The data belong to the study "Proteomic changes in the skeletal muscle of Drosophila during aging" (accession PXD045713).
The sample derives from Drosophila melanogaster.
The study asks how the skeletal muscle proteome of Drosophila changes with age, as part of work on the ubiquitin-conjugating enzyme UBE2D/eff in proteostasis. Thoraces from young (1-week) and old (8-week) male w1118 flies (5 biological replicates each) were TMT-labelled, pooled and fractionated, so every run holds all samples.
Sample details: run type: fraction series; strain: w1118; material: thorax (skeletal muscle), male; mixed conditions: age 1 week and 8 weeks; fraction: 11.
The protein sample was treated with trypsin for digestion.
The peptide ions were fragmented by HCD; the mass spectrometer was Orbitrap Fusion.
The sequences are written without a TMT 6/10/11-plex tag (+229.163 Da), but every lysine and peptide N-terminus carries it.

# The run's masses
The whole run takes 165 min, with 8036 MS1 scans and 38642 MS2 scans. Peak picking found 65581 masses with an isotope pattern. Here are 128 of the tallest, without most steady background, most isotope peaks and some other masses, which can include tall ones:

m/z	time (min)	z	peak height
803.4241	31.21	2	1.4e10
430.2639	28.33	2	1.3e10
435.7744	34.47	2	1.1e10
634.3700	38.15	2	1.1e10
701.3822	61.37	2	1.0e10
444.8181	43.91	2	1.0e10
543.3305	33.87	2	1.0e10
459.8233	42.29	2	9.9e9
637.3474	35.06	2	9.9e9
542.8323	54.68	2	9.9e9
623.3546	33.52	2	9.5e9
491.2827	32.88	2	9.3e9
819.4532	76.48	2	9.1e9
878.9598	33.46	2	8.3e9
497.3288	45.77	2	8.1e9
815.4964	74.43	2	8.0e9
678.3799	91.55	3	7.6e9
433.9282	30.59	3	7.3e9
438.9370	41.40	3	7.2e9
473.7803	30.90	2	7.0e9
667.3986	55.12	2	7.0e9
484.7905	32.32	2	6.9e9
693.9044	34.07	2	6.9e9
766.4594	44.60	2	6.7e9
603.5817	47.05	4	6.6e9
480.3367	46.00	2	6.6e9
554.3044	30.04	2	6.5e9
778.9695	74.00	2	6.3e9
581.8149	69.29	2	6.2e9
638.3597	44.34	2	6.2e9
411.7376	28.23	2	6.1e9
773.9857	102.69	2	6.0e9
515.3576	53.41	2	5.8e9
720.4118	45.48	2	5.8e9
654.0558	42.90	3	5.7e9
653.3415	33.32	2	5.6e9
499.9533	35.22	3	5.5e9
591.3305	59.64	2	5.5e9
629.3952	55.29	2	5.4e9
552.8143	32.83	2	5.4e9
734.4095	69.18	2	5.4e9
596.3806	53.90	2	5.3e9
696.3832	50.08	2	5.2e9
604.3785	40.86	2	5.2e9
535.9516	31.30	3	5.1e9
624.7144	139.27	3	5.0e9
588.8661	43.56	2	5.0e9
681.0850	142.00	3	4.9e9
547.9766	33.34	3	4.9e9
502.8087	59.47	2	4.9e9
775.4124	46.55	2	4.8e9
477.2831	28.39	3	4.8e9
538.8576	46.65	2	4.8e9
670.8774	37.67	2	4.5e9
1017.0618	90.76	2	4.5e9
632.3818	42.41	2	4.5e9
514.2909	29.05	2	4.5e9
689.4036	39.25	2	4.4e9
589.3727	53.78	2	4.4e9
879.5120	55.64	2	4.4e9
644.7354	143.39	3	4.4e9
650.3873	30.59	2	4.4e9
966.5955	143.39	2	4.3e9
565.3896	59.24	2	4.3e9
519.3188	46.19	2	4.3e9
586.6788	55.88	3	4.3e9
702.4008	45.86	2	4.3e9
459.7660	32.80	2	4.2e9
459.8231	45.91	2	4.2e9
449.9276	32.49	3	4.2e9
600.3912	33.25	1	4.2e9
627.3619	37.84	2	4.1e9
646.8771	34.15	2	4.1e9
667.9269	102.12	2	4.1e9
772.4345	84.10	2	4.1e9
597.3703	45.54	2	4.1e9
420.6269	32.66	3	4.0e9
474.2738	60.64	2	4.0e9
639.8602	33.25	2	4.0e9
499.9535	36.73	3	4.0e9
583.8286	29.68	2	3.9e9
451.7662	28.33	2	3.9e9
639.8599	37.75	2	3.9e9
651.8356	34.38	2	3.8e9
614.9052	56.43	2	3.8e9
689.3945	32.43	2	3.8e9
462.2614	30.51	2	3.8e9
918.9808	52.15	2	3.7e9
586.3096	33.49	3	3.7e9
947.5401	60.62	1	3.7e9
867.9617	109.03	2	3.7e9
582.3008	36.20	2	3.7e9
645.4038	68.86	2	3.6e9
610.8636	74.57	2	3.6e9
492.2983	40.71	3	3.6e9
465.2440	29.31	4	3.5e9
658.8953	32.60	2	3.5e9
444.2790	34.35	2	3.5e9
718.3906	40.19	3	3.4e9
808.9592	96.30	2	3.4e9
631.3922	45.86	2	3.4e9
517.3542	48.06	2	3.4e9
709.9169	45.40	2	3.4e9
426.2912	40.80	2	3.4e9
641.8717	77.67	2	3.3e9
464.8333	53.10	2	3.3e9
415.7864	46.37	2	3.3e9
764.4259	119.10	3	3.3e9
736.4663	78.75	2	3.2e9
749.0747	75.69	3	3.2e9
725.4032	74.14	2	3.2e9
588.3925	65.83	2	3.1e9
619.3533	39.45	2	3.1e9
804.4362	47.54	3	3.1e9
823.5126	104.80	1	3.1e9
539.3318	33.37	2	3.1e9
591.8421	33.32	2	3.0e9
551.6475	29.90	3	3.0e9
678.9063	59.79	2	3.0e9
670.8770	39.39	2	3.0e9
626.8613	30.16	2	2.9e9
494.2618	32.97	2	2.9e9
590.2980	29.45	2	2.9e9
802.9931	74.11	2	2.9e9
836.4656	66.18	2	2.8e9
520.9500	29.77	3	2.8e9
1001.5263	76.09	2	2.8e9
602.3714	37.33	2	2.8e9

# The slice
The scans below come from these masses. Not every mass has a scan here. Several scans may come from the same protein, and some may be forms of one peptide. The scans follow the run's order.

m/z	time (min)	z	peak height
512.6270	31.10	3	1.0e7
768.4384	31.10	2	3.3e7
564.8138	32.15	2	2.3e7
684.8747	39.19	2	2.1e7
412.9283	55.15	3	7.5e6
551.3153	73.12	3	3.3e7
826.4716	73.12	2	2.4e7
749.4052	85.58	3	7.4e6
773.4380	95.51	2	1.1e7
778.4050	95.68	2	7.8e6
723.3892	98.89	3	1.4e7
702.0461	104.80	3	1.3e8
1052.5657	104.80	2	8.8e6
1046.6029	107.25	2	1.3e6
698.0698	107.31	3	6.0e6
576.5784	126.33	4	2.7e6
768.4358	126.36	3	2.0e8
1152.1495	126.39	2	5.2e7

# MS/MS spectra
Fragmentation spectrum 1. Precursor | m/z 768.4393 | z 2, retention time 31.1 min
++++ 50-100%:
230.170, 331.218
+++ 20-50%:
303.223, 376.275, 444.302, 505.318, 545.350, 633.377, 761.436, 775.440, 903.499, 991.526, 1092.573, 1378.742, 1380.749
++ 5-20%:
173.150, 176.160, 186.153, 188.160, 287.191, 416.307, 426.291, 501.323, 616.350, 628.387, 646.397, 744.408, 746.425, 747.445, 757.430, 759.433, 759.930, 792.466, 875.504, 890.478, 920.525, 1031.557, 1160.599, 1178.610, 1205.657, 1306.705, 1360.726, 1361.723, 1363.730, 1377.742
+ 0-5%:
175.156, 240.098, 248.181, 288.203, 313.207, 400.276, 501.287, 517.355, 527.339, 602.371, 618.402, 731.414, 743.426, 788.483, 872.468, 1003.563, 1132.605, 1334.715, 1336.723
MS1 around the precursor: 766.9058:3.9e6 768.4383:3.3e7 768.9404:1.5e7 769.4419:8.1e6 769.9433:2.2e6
Proposed sequence: TITTEQQEK
Est. probability: 0.99
Close rivals: nothing close
Source protein: ATP-dependent 6-phosphofructokinase (Pfk, P52034)
Assignments: 230.170: intact tag | 331.218: b1 | 376.275: y1 | 444.302: b2 | 775.440: b5 | 1092.573: y7 | 545.350: b3 | 505.318: y2 | 761.436: y4 | 633.377: y3 | 991.526: y6 | 903.499: b6 | 303.223: a1 | 646.397: b4 | 890.478: y5 | 1205.657: y8 | 416.307: a2 | 1031.557: b7 | 759.930: precursor-NH3(2+) | 1160.599: b8 | 759.433: precursor-H2O(2+) | 747.445: a5 | 744.408: y4-NH3 | 628.387: b4-H2O | 616.350: y3-NH3 | 757.430: b5-H2O | 875.504: a6 | 426.291: b2-H2O | 618.402: a4 | 517.355: a3 | 743.426: y4-H2O | 527.339: b3-H2O | 1003.563: a7 | 872.468: y5-H2O | 1132.605: a8

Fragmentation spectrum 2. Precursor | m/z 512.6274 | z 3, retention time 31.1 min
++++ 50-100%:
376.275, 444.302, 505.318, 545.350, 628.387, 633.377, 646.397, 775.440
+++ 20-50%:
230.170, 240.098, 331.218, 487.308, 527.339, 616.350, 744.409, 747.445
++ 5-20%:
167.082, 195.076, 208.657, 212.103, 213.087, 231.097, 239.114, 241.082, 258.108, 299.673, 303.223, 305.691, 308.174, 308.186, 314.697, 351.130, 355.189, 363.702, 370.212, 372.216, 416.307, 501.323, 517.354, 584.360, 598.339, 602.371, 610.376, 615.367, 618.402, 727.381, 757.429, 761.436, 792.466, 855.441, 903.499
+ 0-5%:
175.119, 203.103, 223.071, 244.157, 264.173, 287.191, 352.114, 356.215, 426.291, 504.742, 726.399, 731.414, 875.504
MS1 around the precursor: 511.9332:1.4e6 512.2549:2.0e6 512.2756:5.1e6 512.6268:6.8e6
Same neutral mass as scan 1, in a different charge state and at about the same time. Shared peaks include scan 1's b3, b4, b5, b6, y1, y2, y3 and y4.
Proposed sequence: TITTEQQEK
Est. probability: 0.99
Close rivals: nothing close
Source protein: ATP-dependent 6-phosphofructokinase (Pfk, P52034)
Assignments: 505.318: y2 | 376.275: y1 | 545.350: b3 | 628.387: b4-H2O | 444.302: b2 | 646.397: b4 | 775.440: b5 | 633.377: y3 | 331.218: b1 | 230.170: intact tag | 527.339: b3-H2O | 616.350: y3-NH3 | 240.098: internal-EQ-H2O | 487.308: y2-H2O | 744.409: y4-NH3 | 747.445: a5 | 372.216: y4-H2O(2+) | 416.307: a2 | 618.402: a4 | 757.429: b5-H2O | 308.186: y3-H2O(2+) | 903.499: b6 | 761.436: y4 | 303.223: a1 | 517.354: a3 | 231.097: internal-TE | 615.367: y3-H2O | 213.087: internal-TE-H2O | 258.108: internal-EQ | 203.103: internal-TT | 426.291: b2-H2O | 244.157: y2-H2O(2+) | 875.504: a6

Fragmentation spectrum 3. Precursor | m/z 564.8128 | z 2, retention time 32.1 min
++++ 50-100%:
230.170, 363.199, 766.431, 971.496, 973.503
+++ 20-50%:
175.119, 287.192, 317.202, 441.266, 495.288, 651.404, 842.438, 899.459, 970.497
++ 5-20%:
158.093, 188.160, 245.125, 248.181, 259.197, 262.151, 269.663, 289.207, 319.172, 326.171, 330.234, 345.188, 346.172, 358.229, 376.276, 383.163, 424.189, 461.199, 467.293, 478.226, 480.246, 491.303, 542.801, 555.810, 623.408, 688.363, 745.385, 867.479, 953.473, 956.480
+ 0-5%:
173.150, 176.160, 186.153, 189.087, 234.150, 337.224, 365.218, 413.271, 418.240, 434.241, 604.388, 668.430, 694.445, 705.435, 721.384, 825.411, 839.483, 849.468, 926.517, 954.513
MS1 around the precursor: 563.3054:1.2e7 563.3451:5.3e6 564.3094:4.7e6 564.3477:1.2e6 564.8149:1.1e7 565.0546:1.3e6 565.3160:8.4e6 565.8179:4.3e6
Proposed sequence: GPGPLDTSR
Est. probability: 0.99
Close rivals: nothing close
Source protein: Vacuolar protein-sorting-associated protein 36 (Vps36, Q9VU87)
Assignments: 363.199: y3 | 766.431: b6 | 230.170: intact tag | 441.266: b3 | 175.119: y1 | 287.192: b1 | 842.438: y8 | 651.404: b5 | 623.408: a5 | 555.810: precursor-H2O(2+) | 158.093: y1-NH3 | 259.197: a1 | 245.125: y2-NH3 | 480.246: internal-PGPLD | 867.479: b7 | 745.385: y7 | 688.363: y6 | 345.188: y3-H2O | 326.171: internal-PLD | 262.151: y2 | 346.172: y3-NH3 | 478.226: y4 | 461.199: y4-NH3 | 189.087: internal-TS | 926.517: a8 | 954.513: b8 | 825.411: y8-NH3 | 413.271: a3 | 365.218: internal-PGPL | 849.468: b7-H2O | 839.483: a7

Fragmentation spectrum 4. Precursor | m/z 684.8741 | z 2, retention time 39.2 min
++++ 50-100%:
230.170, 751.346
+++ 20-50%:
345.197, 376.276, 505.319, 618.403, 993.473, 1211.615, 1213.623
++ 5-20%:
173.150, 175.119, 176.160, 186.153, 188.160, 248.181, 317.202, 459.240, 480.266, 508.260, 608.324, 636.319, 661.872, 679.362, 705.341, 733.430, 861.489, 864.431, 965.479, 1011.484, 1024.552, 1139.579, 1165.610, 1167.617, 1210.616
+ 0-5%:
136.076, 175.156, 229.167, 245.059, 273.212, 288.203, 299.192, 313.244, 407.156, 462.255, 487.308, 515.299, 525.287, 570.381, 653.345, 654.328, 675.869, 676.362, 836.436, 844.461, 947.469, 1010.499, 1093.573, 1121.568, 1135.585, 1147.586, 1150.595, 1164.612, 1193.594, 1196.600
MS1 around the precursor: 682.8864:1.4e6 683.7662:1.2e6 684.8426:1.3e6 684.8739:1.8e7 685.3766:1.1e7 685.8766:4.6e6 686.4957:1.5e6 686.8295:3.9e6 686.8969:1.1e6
Proposed sequence: DNEYLEK
Est. probability: 0.45
Close rivals: anything else (0.55)
Source protein: FI14346p (CG4950-RB, D5SHQ3), if the peptide is right
Assignments: 230.170: intact tag | 751.346: b4 | 376.276: y1 | 618.403: y3 | 345.197: b1 | 505.319: y2 | 993.473: b6 | 864.431: b5 | 317.202: a1 | 1024.552: y6 | 965.479: a6 | 459.240: b2 | 676.362: precursor-NH3(2+) | 836.436: a5 | 136.076: Y immonium | 675.869: precursor-H2O(2+) | 487.308: y2-H2O | 407.156: internal-NEY

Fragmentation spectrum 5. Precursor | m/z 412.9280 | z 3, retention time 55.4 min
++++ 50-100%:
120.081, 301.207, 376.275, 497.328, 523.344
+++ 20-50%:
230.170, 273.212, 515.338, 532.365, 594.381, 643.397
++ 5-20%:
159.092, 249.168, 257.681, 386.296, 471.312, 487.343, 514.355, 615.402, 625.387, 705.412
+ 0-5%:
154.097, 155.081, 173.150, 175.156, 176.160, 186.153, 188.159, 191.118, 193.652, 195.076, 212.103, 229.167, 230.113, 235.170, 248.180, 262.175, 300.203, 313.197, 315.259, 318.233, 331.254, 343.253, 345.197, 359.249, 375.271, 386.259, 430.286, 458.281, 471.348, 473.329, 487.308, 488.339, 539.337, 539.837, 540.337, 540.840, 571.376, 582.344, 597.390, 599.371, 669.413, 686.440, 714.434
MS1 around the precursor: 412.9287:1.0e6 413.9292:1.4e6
Proposed sequence: TLAQAFK
Est. probability: 0.55
Close rivals: anything else (0.45)
Assignments: 376.275: y1 | 523.344: y2 | 120.081: F immonium | 497.328: b3-H2O | 230.170: intact tag | 515.338: b3 | 594.381: y3 | 643.397: b4 | 625.387: b4-H2O | 615.402: a4 | 487.343: a3 | 705.412: y4-NH3 | 714.434: b5 | 359.249: y1-NH3 | 262.175: y2(2+) | 686.440: a5

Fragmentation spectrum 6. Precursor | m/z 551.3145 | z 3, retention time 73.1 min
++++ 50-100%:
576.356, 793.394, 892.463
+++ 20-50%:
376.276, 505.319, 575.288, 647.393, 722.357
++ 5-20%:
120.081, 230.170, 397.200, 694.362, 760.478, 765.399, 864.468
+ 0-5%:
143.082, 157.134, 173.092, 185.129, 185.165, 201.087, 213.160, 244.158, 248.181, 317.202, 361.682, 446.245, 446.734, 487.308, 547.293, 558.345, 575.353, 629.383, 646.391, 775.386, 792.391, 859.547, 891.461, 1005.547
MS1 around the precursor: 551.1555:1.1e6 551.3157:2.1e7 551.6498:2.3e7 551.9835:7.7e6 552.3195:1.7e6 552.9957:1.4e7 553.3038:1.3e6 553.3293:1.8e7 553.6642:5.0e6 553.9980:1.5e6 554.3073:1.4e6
Proposed sequence: SEEFAVIAAEK
Est. probability: 0.99
Close rivals: nothing close
Source protein: Megalin, isoform A (mgl, A8JTM7)
Assignments: 793.394: b5 | 892.463: b6 | 576.356: y3 | 647.393: y4 | 722.357: b4 | 505.319: y2 | 376.276: y1 | 575.288: b3 | 230.170: intact tag | 760.478: y5 | 765.399: a5 | 120.081: F immonium | 864.468: a6 | 694.362: a4 | 487.308: y2-H2O | 446.245: b2 | 185.129: internal-IA | 157.134: internal-IA-CO | 547.293: a3 | 1005.547: b7 | 185.165: internal-VI-CO | 244.158: y2-H2O(2+) | 143.082: internal-AA | 317.202: b1 | 558.345: y3-H2O | 629.383: y4-H2O | 213.160: internal-VI | 859.547: y6 | 173.092: internal-AE-CO | 201.087: internal-AE | 775.386: b5-H2O

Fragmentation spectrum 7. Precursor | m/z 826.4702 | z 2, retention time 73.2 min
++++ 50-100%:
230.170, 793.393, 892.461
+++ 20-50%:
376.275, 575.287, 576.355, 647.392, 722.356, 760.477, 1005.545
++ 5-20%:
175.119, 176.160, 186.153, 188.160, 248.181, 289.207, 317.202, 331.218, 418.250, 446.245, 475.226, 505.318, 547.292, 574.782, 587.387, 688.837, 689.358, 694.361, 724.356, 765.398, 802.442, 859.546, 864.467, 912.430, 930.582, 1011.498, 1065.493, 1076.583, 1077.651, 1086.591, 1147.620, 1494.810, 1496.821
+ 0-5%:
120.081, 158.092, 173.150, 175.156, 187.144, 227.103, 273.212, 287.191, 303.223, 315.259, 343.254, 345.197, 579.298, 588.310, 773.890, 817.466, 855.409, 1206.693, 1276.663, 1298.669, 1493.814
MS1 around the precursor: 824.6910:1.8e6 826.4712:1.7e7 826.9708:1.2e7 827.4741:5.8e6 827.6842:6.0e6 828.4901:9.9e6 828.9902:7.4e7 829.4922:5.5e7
Same neutral mass as scan 6, at another charge and at about the same time. The peaks in common include scan 6's b6, b7, y1, y2, y3, y4, y5 and y6.
Proposed sequence: SEEFAVIAAEK
Est. probability: 0.99
Close rivals: nothing close
Source protein: Megalin, isoform A (mgl, A8JTM7)
Assignments: 230.170: intact tag | 793.393: b5 | 892.461: b6 | 376.275: y1 | 575.287: b3 | 722.356: b4 | 647.392: y4 | 760.477: y5 | 1005.545: b7 | 576.355: y3 | 446.245: b2 | 505.318: y2 | 1076.583: b8 | 317.202: b1 | 859.546: y6 | 547.292: a3 | 930.582: y7 | 694.361: a4 | 765.398: a5 | 418.250: a2 | 864.467: a6 | 1077.651: y8 | 1147.620: b9 | 289.207: a1 | 817.466: precursor-H2O(2+) | 1276.663: b10 | 1206.693: y9 | 120.081: F immonium

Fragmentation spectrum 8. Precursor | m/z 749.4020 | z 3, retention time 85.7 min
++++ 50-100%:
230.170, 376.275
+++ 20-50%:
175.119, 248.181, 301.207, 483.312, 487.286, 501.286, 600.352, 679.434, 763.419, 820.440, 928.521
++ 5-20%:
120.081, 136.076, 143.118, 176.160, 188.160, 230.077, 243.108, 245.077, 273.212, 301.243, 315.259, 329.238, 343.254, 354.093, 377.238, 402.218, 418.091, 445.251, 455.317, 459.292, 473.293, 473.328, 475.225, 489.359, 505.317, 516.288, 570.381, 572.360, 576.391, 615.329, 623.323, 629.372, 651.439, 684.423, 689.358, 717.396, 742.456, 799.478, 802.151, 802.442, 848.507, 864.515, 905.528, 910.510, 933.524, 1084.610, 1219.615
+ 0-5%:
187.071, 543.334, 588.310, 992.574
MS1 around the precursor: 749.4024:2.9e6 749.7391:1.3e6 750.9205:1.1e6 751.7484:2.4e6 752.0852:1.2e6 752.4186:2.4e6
Proposed sequence: GDVVYGINDGVEGLIAGNVR
Est. probability: 0.99
Close rivals: nothing close
Source protein: ATP-dependent 6-phosphofructokinase (Pfk, P52034)
Assignments: 230.170: intact tag | 820.440: b6 | 600.352: b4 | 928.521: y9 | 175.119: y1 | 501.286: b3 | 763.419: b5 | 136.076: Y immonium | 516.288: y5 | 629.372: y6 | 402.218: b2 | 910.510: y9-H2O | 799.478: y8 | 933.524: b7 | 445.251: y4 | 1084.610: y11 | 742.456: y7 | 1219.615: b10 | 905.528: a7 | 473.293: a3 | 572.360: a4 | 243.108: internal-AGN

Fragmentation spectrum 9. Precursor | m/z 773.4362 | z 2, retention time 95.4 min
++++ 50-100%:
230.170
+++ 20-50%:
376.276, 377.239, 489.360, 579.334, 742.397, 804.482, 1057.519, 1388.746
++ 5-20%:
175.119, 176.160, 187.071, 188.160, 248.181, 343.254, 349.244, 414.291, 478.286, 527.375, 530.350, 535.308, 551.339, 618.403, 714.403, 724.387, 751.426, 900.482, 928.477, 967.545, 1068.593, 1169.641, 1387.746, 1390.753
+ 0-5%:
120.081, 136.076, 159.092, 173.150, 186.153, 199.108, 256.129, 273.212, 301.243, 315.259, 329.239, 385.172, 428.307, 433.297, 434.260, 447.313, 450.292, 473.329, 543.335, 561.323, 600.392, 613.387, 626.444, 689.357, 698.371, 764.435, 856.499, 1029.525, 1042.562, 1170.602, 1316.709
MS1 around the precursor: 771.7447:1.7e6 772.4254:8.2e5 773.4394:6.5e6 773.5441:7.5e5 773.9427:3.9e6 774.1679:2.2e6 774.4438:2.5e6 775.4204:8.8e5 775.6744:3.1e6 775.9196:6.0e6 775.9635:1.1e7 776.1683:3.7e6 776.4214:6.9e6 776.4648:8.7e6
Proposed sequence: FTTYWELK
Est. probability: 0.99
Close rivals: nothing close
Source protein: R2D2 (r2d2, Q2Q0K9)
Assignments: 230.170: intact tag | 376.276: y1 | 489.360: y2 | 377.239: b1 | 742.397: b4 | 804.482: y4 | 1057.519: b6 | 579.334: b3 | 618.403: y3 | 349.244: a1 | 478.286: b2 | 967.545: y5 | 928.477: b5 | 1169.641: y7 | 714.403: a4 | 1068.593: y6 | 900.482: a5 | 724.387: b4-H2O | 551.339: a3 | 136.076: Y immonium | 561.323: b3-H2O | 1170.602: b7 | 120.081: F immonium | 450.292: a2 | 159.092: W immonium | 1029.525: a6 | 764.435: precursor-H2O(2+) | 600.392: y3-H2O

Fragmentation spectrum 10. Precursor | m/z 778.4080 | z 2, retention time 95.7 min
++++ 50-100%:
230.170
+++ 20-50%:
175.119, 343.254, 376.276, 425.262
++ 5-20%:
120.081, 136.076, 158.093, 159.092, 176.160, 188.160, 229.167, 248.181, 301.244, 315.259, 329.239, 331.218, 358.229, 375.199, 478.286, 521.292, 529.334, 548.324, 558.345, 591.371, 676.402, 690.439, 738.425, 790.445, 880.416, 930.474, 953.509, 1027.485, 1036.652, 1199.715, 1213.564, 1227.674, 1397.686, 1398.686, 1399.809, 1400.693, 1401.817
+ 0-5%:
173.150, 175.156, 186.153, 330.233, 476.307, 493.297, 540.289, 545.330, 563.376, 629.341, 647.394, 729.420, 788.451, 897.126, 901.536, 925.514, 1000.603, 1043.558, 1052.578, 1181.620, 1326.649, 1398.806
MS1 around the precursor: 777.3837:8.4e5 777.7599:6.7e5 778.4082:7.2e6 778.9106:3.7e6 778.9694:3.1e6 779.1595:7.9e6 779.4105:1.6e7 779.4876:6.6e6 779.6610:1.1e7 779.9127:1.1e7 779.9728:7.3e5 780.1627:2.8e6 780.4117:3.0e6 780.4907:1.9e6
Proposed sequence: LWFNYVEAER
Est. probability: 0.99
Close rivals: nothing close
Source protein: Blue cheese (bchs, Q9VML2)
Assignments: 230.170: intact tag | 175.119: y1 | 343.254: b1 | 315.259: a1 | 790.445: b4 | 1213.564: y9 | 953.509: b5 | 375.199: y3 | 136.076: Y immonium | 529.334: b2 | 1027.485: y8 | 676.402: b3 | 120.081: F immonium | 159.092: W immonium | 158.093: y1-NH3 | 880.416: y7 | 1052.578: b6 | 1181.620: b7 | 925.514: a5

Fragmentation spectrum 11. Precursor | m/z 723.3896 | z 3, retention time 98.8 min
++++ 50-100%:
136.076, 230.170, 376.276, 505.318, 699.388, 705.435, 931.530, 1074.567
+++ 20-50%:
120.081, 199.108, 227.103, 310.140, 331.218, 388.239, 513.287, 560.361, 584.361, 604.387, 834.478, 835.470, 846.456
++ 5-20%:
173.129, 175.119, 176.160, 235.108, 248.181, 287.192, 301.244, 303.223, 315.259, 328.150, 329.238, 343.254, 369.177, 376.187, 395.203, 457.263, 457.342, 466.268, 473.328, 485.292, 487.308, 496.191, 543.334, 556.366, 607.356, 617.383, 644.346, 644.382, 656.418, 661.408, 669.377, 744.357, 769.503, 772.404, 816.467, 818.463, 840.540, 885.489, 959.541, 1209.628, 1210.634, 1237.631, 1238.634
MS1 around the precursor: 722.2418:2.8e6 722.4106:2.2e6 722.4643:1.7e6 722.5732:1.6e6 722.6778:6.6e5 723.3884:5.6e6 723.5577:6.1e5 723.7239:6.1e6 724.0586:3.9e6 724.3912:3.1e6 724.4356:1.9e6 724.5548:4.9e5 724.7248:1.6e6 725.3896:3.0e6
Proposed sequence: TPGVDFLDYPETVEK
Est. probability: 0.99
Close rivals: nothing close
Source protein: Uncharacterized protein, isoform D (CT15971, M9PHT8)
Assignments: 699.388: b5 | 505.318: y2 | 230.170: intact tag | 376.276: y1 | 1074.567: b8 | 931.530: y6 | 136.076: Y immonium | 705.435: y4 | 120.081: F immonium | 331.218: b1 | 846.456: b6 | 604.387: y3 | 227.103: internal-PE | 199.108: internal-PE-CO | 584.361: b4 | 834.478: y5 | 310.140: internal-PET-H2O | 485.292: b3 | 328.150: internal-PET | 487.308: y2-H2O | 1238.634: b9 M+1 | 369.177: internal-PGVD | 303.223: a1 | 816.467: y5-H2O | 1237.631: b9 | 466.268: y6(2+) | 556.366: a4 | 959.541: b7 | 376.187: internal-DFL | 1210.634: y8 M+1 | 457.263: y6-H2O(2+) | 1209.628: y8 | 818.463: a6

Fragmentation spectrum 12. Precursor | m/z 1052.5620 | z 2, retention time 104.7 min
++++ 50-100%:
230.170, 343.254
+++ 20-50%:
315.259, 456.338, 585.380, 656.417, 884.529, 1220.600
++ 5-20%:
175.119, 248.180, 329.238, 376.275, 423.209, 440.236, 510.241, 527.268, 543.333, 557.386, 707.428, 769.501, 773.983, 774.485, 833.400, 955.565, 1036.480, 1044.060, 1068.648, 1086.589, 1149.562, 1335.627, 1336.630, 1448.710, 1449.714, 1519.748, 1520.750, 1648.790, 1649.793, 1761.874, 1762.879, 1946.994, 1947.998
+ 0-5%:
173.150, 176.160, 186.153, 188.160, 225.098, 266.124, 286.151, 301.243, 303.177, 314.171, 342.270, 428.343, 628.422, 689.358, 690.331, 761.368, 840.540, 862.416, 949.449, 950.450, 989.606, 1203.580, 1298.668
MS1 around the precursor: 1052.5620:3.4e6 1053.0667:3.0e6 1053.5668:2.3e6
Proposed sequence: IIEAIDAISSTAYSHQR
Est. probability: 0.99
Close rivals: nothing close
Source protein: ATP-dependent 6-phosphofructokinase (Pfk, P52034)
Assignments: 230.170: intact tag | 343.254: b1 | 585.380: b3 | 315.259: a1 | 1220.600: y11 | 656.417: b4 | 456.338: b2 | 884.529: b6 | 175.119: y1 | 1336.630: y12 M+1 | 955.565: b7 | 769.501: b5 | 1520.750: y14 M+1 | 1335.627: y12 | 1036.480: y9 | 1649.793: y15 M+1 | 1519.748: y14 | 1449.714: y13 M+1 | 1068.648: b8 | 557.386: a3 | 1648.790: y15 | 1448.710: y13 | 1149.562: y10 | 423.209: y3-NH3 | 440.236: y3 | 1761.874: y16 | 510.241: y4-NH3 | 527.268: y4 | 1044.060: precursor-NH3(2+) | 286.151: y2-NH3 | 761.368: y6 | 303.177: y2 | 225.098: internal-SH | 628.422: a4 | 428.343: a2 | 1203.580: y11-NH3 | 862.416: y7 | 950.450: y8 M+1 | 949.449: y8 | 690.331: y5 | 266.124: internal-HQ | 314.171: internal-IEA

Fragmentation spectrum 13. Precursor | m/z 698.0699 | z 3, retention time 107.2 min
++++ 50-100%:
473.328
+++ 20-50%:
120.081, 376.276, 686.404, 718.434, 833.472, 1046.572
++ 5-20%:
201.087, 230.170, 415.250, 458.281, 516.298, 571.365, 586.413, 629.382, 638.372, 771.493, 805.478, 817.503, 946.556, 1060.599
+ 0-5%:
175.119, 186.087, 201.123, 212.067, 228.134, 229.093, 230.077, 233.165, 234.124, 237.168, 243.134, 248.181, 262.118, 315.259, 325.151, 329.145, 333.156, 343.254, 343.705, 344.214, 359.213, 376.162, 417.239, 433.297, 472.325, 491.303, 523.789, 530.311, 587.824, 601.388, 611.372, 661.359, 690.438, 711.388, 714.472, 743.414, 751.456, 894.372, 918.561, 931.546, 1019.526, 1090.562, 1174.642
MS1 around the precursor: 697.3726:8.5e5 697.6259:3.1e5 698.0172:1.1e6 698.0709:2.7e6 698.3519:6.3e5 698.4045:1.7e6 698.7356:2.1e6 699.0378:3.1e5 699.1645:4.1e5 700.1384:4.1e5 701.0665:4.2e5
Proposed sequence: NATIGFINNFGQIPK
Est. probability: 0.99
Close rivals: nothing close
Source protein: Blue cheese (bchs, Q9VML2)
Assignments: 473.328: y2 | 833.472: b6 | 686.404: b5 | 120.081: F immonium | 376.276: y1 | 230.170: intact tag | 516.298: b3 | 946.556: b7 | 629.382: b4 | 771.493: y5 | 805.478: a6 | 586.413: y3 | 1060.599: b8 | 415.250: b2 | 1174.642: b9 | 229.093: internal-NN | 237.168: y2(2+) | 918.561: y6 | 234.124: internal-NF-CO | 186.087: internal-GQ | 262.118: internal-NF | 228.134: internal-IN | 333.156: internal-FGQ | 344.214: b1 | 611.372: b4-H2O | 376.162: internal-NNF | 601.388: a4 | 714.472: y4

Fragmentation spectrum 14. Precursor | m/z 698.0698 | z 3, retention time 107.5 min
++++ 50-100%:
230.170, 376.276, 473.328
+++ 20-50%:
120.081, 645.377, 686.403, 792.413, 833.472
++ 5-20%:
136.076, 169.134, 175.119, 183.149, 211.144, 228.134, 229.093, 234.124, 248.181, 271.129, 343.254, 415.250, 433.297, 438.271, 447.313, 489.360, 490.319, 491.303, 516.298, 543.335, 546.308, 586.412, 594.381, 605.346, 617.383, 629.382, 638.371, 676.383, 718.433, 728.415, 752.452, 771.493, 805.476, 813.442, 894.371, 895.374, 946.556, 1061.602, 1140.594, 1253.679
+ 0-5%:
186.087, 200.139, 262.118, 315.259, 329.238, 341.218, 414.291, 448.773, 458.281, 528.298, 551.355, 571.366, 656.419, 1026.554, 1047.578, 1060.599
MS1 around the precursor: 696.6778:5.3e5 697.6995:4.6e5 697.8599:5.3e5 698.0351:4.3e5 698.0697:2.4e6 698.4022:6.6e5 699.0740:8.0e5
The same precursor as scan 13 and at about the same time. Recurring here: that scan's b5, b6, b7, b8, y1, y2, y3 and y5.
Proposed sequence: NATIGFINNFGQIPK
Est. probability: 0.99
Close rivals: nothing close
Source protein: Blue cheese (bchs, Q9VML2)
Assignments: 473.328: y2 | 230.170: intact tag | 376.276: y1 | 833.472: b6 | 120.081: F immonium | 686.403: b5 | 516.298: b3 | 629.382: b4 | 946.556: b7 | 586.412: y3 | 211.144: internal-IP | 771.493: y5 | 183.149: internal-IP-CO | 805.476: a6 | 228.134: internal-IN | 415.250: b2 | 229.093: internal-NN | 234.124: internal-NF-CO | 1060.599: b8 | 262.118: internal-NF | 200.139: internal-IN-CO | 186.087: internal-GQ

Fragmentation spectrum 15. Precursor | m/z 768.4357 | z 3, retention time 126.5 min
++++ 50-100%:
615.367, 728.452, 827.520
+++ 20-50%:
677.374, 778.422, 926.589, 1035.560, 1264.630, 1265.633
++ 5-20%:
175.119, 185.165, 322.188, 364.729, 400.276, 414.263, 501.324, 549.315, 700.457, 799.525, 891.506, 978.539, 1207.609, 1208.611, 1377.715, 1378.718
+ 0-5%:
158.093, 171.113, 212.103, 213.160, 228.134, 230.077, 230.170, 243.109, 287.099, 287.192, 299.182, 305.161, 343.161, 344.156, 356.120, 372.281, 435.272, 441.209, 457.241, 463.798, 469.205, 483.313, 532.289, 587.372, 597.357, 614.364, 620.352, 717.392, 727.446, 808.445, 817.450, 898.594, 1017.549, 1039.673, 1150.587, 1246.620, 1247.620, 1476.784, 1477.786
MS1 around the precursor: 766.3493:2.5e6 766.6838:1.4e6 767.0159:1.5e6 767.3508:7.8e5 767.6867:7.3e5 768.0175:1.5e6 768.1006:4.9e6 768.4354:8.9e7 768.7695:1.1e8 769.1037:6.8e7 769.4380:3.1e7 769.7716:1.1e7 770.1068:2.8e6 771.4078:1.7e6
Proposed sequence: GITNLVVIGGDGSLTGANLFR
Est. probability: 0.99
Close rivals: nothing close
Source protein: ATP-dependent 6-phosphofructokinase (Pfk, P52034)
Assignments: 728.452: b5 | 615.367: b4 | 827.520: b6 | 926.589: b7 | 778.422: y7 | 677.374: y6 | 1265.633: y13 M+1 | 1035.560: y10 | 1264.630: y13 | 700.457: a5 | 175.119: y1 | 891.506: y8 | 1208.611: y12 M+1 | 1207.609: y12 | 1378.718: y14 M+1 | 400.276: b2 | 501.324: b3 | 322.188: y2 | 799.525: a6 | 978.539: y9 | 185.165: internal-LV-CO | 1377.715: y14 | 549.315: y4 | 1039.673: b8 | 1150.587: y11 | 620.352: y5 | 1247.620: y13-H2O M+1 | 305.161: y2-NH3 | 1477.786: y15 M+1 | 587.372: a4 | 435.272: y3 | 372.281: a2 | 343.161: internal-IGGD | 532.289: y4-NH3 | 213.160: internal-LV | 1246.620: y13-H2O | 230.077: internal-GGD | 243.109: internal-GAN | 228.134: internal-NL | 1476.784: y15 | 483.313: b3-H2O | 287.192: b1 | 898.594: a7 | 230.170: intact tag | 171.113: internal-IG | 597.357: b4-H2O | 287.099: internal-GGDG | 158.093: y1-NH3 | 1017.549: y10-H2O | 344.156: internal-TGAN

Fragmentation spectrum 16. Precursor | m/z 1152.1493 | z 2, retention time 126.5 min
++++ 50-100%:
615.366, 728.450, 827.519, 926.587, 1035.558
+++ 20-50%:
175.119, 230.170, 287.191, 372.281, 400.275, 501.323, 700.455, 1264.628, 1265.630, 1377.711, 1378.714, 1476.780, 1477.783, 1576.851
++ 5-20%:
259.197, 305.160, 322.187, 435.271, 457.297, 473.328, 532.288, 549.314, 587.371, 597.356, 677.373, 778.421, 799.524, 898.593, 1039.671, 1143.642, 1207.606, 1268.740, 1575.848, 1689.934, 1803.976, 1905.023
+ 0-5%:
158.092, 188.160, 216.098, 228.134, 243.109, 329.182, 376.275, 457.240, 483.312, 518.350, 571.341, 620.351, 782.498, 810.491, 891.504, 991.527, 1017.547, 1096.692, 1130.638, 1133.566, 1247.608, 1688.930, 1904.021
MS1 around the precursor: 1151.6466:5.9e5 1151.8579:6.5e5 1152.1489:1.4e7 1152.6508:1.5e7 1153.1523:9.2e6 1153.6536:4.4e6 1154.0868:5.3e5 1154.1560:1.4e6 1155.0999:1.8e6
The same neutral mass as scan 15, at another charge and at about the same time. Recurring here: that scan's y6, y7, y8, y10, y12, y13, y14 and y15.
Proposed sequence: GITNLVVIGGDGSLTGANLFR
Est. probability: 0.99
Close rivals: nothing close
Source protein: ATP-dependent 6-phosphofructokinase (Pfk, P52034)
Assignments: 615.366: b4 | 1035.558: y10 | 728.450: b5 | 827.519: b6 | 926.587: b7 | 700.455: a5 | 287.191: b1 | 372.281: a2 | 400.275: b2 | 1265.630: y13 M+1 | 1264.628: y13 | 230.170: intact tag | 1477.783: y15 M+1 | 1378.714: y14 M+1 | 501.323: b3 | 1476.780: y15 | 1377.711: y14 | 175.119: y1 | 1576.851: y16 M+1 | 1039.671: b8 | 587.371: a4 | 1575.848: y16 | 799.524: a6 | 532.288: y4-NH3 | 677.373: y6 | 305.160: y2-NH3 | 259.197: a1 | 1207.606: y12 | 1143.642: precursor-NH3(2+) | 778.421: y7 | 1905.023: y19 M+1 | 1689.934: y17 M+1 | 473.328: a3 | 597.356: b4-H2O | 1268.740: b11 | 435.271: y3 | 322.187: y2 | 898.593: a7 | 549.314: y4 | 329.182: internal-ITN | 1017.547: y10-H2O | 810.491: b6-NH3 | 158.092: y1-NH3 | 1688.930: y17 | 228.134: internal-NL | 891.504: y8 | 1096.692: b9 | 216.098: internal-TN | 483.312: b3-H2O | 1904.021: y19 | 1133.566: y11-NH3 | 620.351: y5 | 243.109: internal-GAN | 1247.608: y13-NH3

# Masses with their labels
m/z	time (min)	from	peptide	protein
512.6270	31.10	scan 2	TITTEQQEK	Pfk
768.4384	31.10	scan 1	TITTEQQEK	Pfk
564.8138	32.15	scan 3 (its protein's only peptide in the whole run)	GPGPLDTSR	Vps36 (rests on one peptide)
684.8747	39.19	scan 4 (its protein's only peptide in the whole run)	DNEYLEK (only a guess)	FI14346p (D5SHQ3), if the peptide is right (rests on one peptide)
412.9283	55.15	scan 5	TLAQAFK (uncertain)	-
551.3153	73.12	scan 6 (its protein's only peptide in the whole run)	SEEFAVIAAEK	mgl (rests on one peptide)
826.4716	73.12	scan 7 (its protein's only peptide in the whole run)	SEEFAVIAAEK	mgl (rests on one peptide)
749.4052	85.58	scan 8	GDVVYGINDGVEGLIAGNVR	Pfk
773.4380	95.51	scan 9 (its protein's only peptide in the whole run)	FTTYWELK	r2d2 (rests on one peptide)
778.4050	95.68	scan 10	LWFNYVEAER	bchs
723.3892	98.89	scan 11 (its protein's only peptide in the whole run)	TPGVDFLDYPETVEK	Uncharacterized protein, isoform D (M9PHT8) (rests on one peptide)
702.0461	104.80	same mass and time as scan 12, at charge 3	IIEAIDAISSTAYSHQR	Pfk
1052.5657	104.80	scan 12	IIEAIDAISSTAYSHQR	Pfk
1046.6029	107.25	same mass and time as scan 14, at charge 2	NATIGFINNFGQIPK	bchs
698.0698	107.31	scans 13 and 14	NATIGFINNFGQIPK	bchs
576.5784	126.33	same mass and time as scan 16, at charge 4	GITNLVVIGGDGSLTGANLFR	Pfk
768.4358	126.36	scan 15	GITNLVVIGGDGSLTGANLFR	Pfk
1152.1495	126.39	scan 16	GITNLVVIGGDGSLTGANLFR	Pfk

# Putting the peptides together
- Scans 1, 2, 8, 12, 15 and 16: 4 peptides of ATP-dependent 6-phosphofructokinase (Pfk, P52034). These scans cover residues 111-131, 146-154, 187-203 and 439-458 of its 788 residues.
- Scans 10, 13 and 14: 2 peptides of Blue cheese (bchs, Q9VML2). These scans cover residues 2200-2209 and 2894-2908 of its 3489 residues.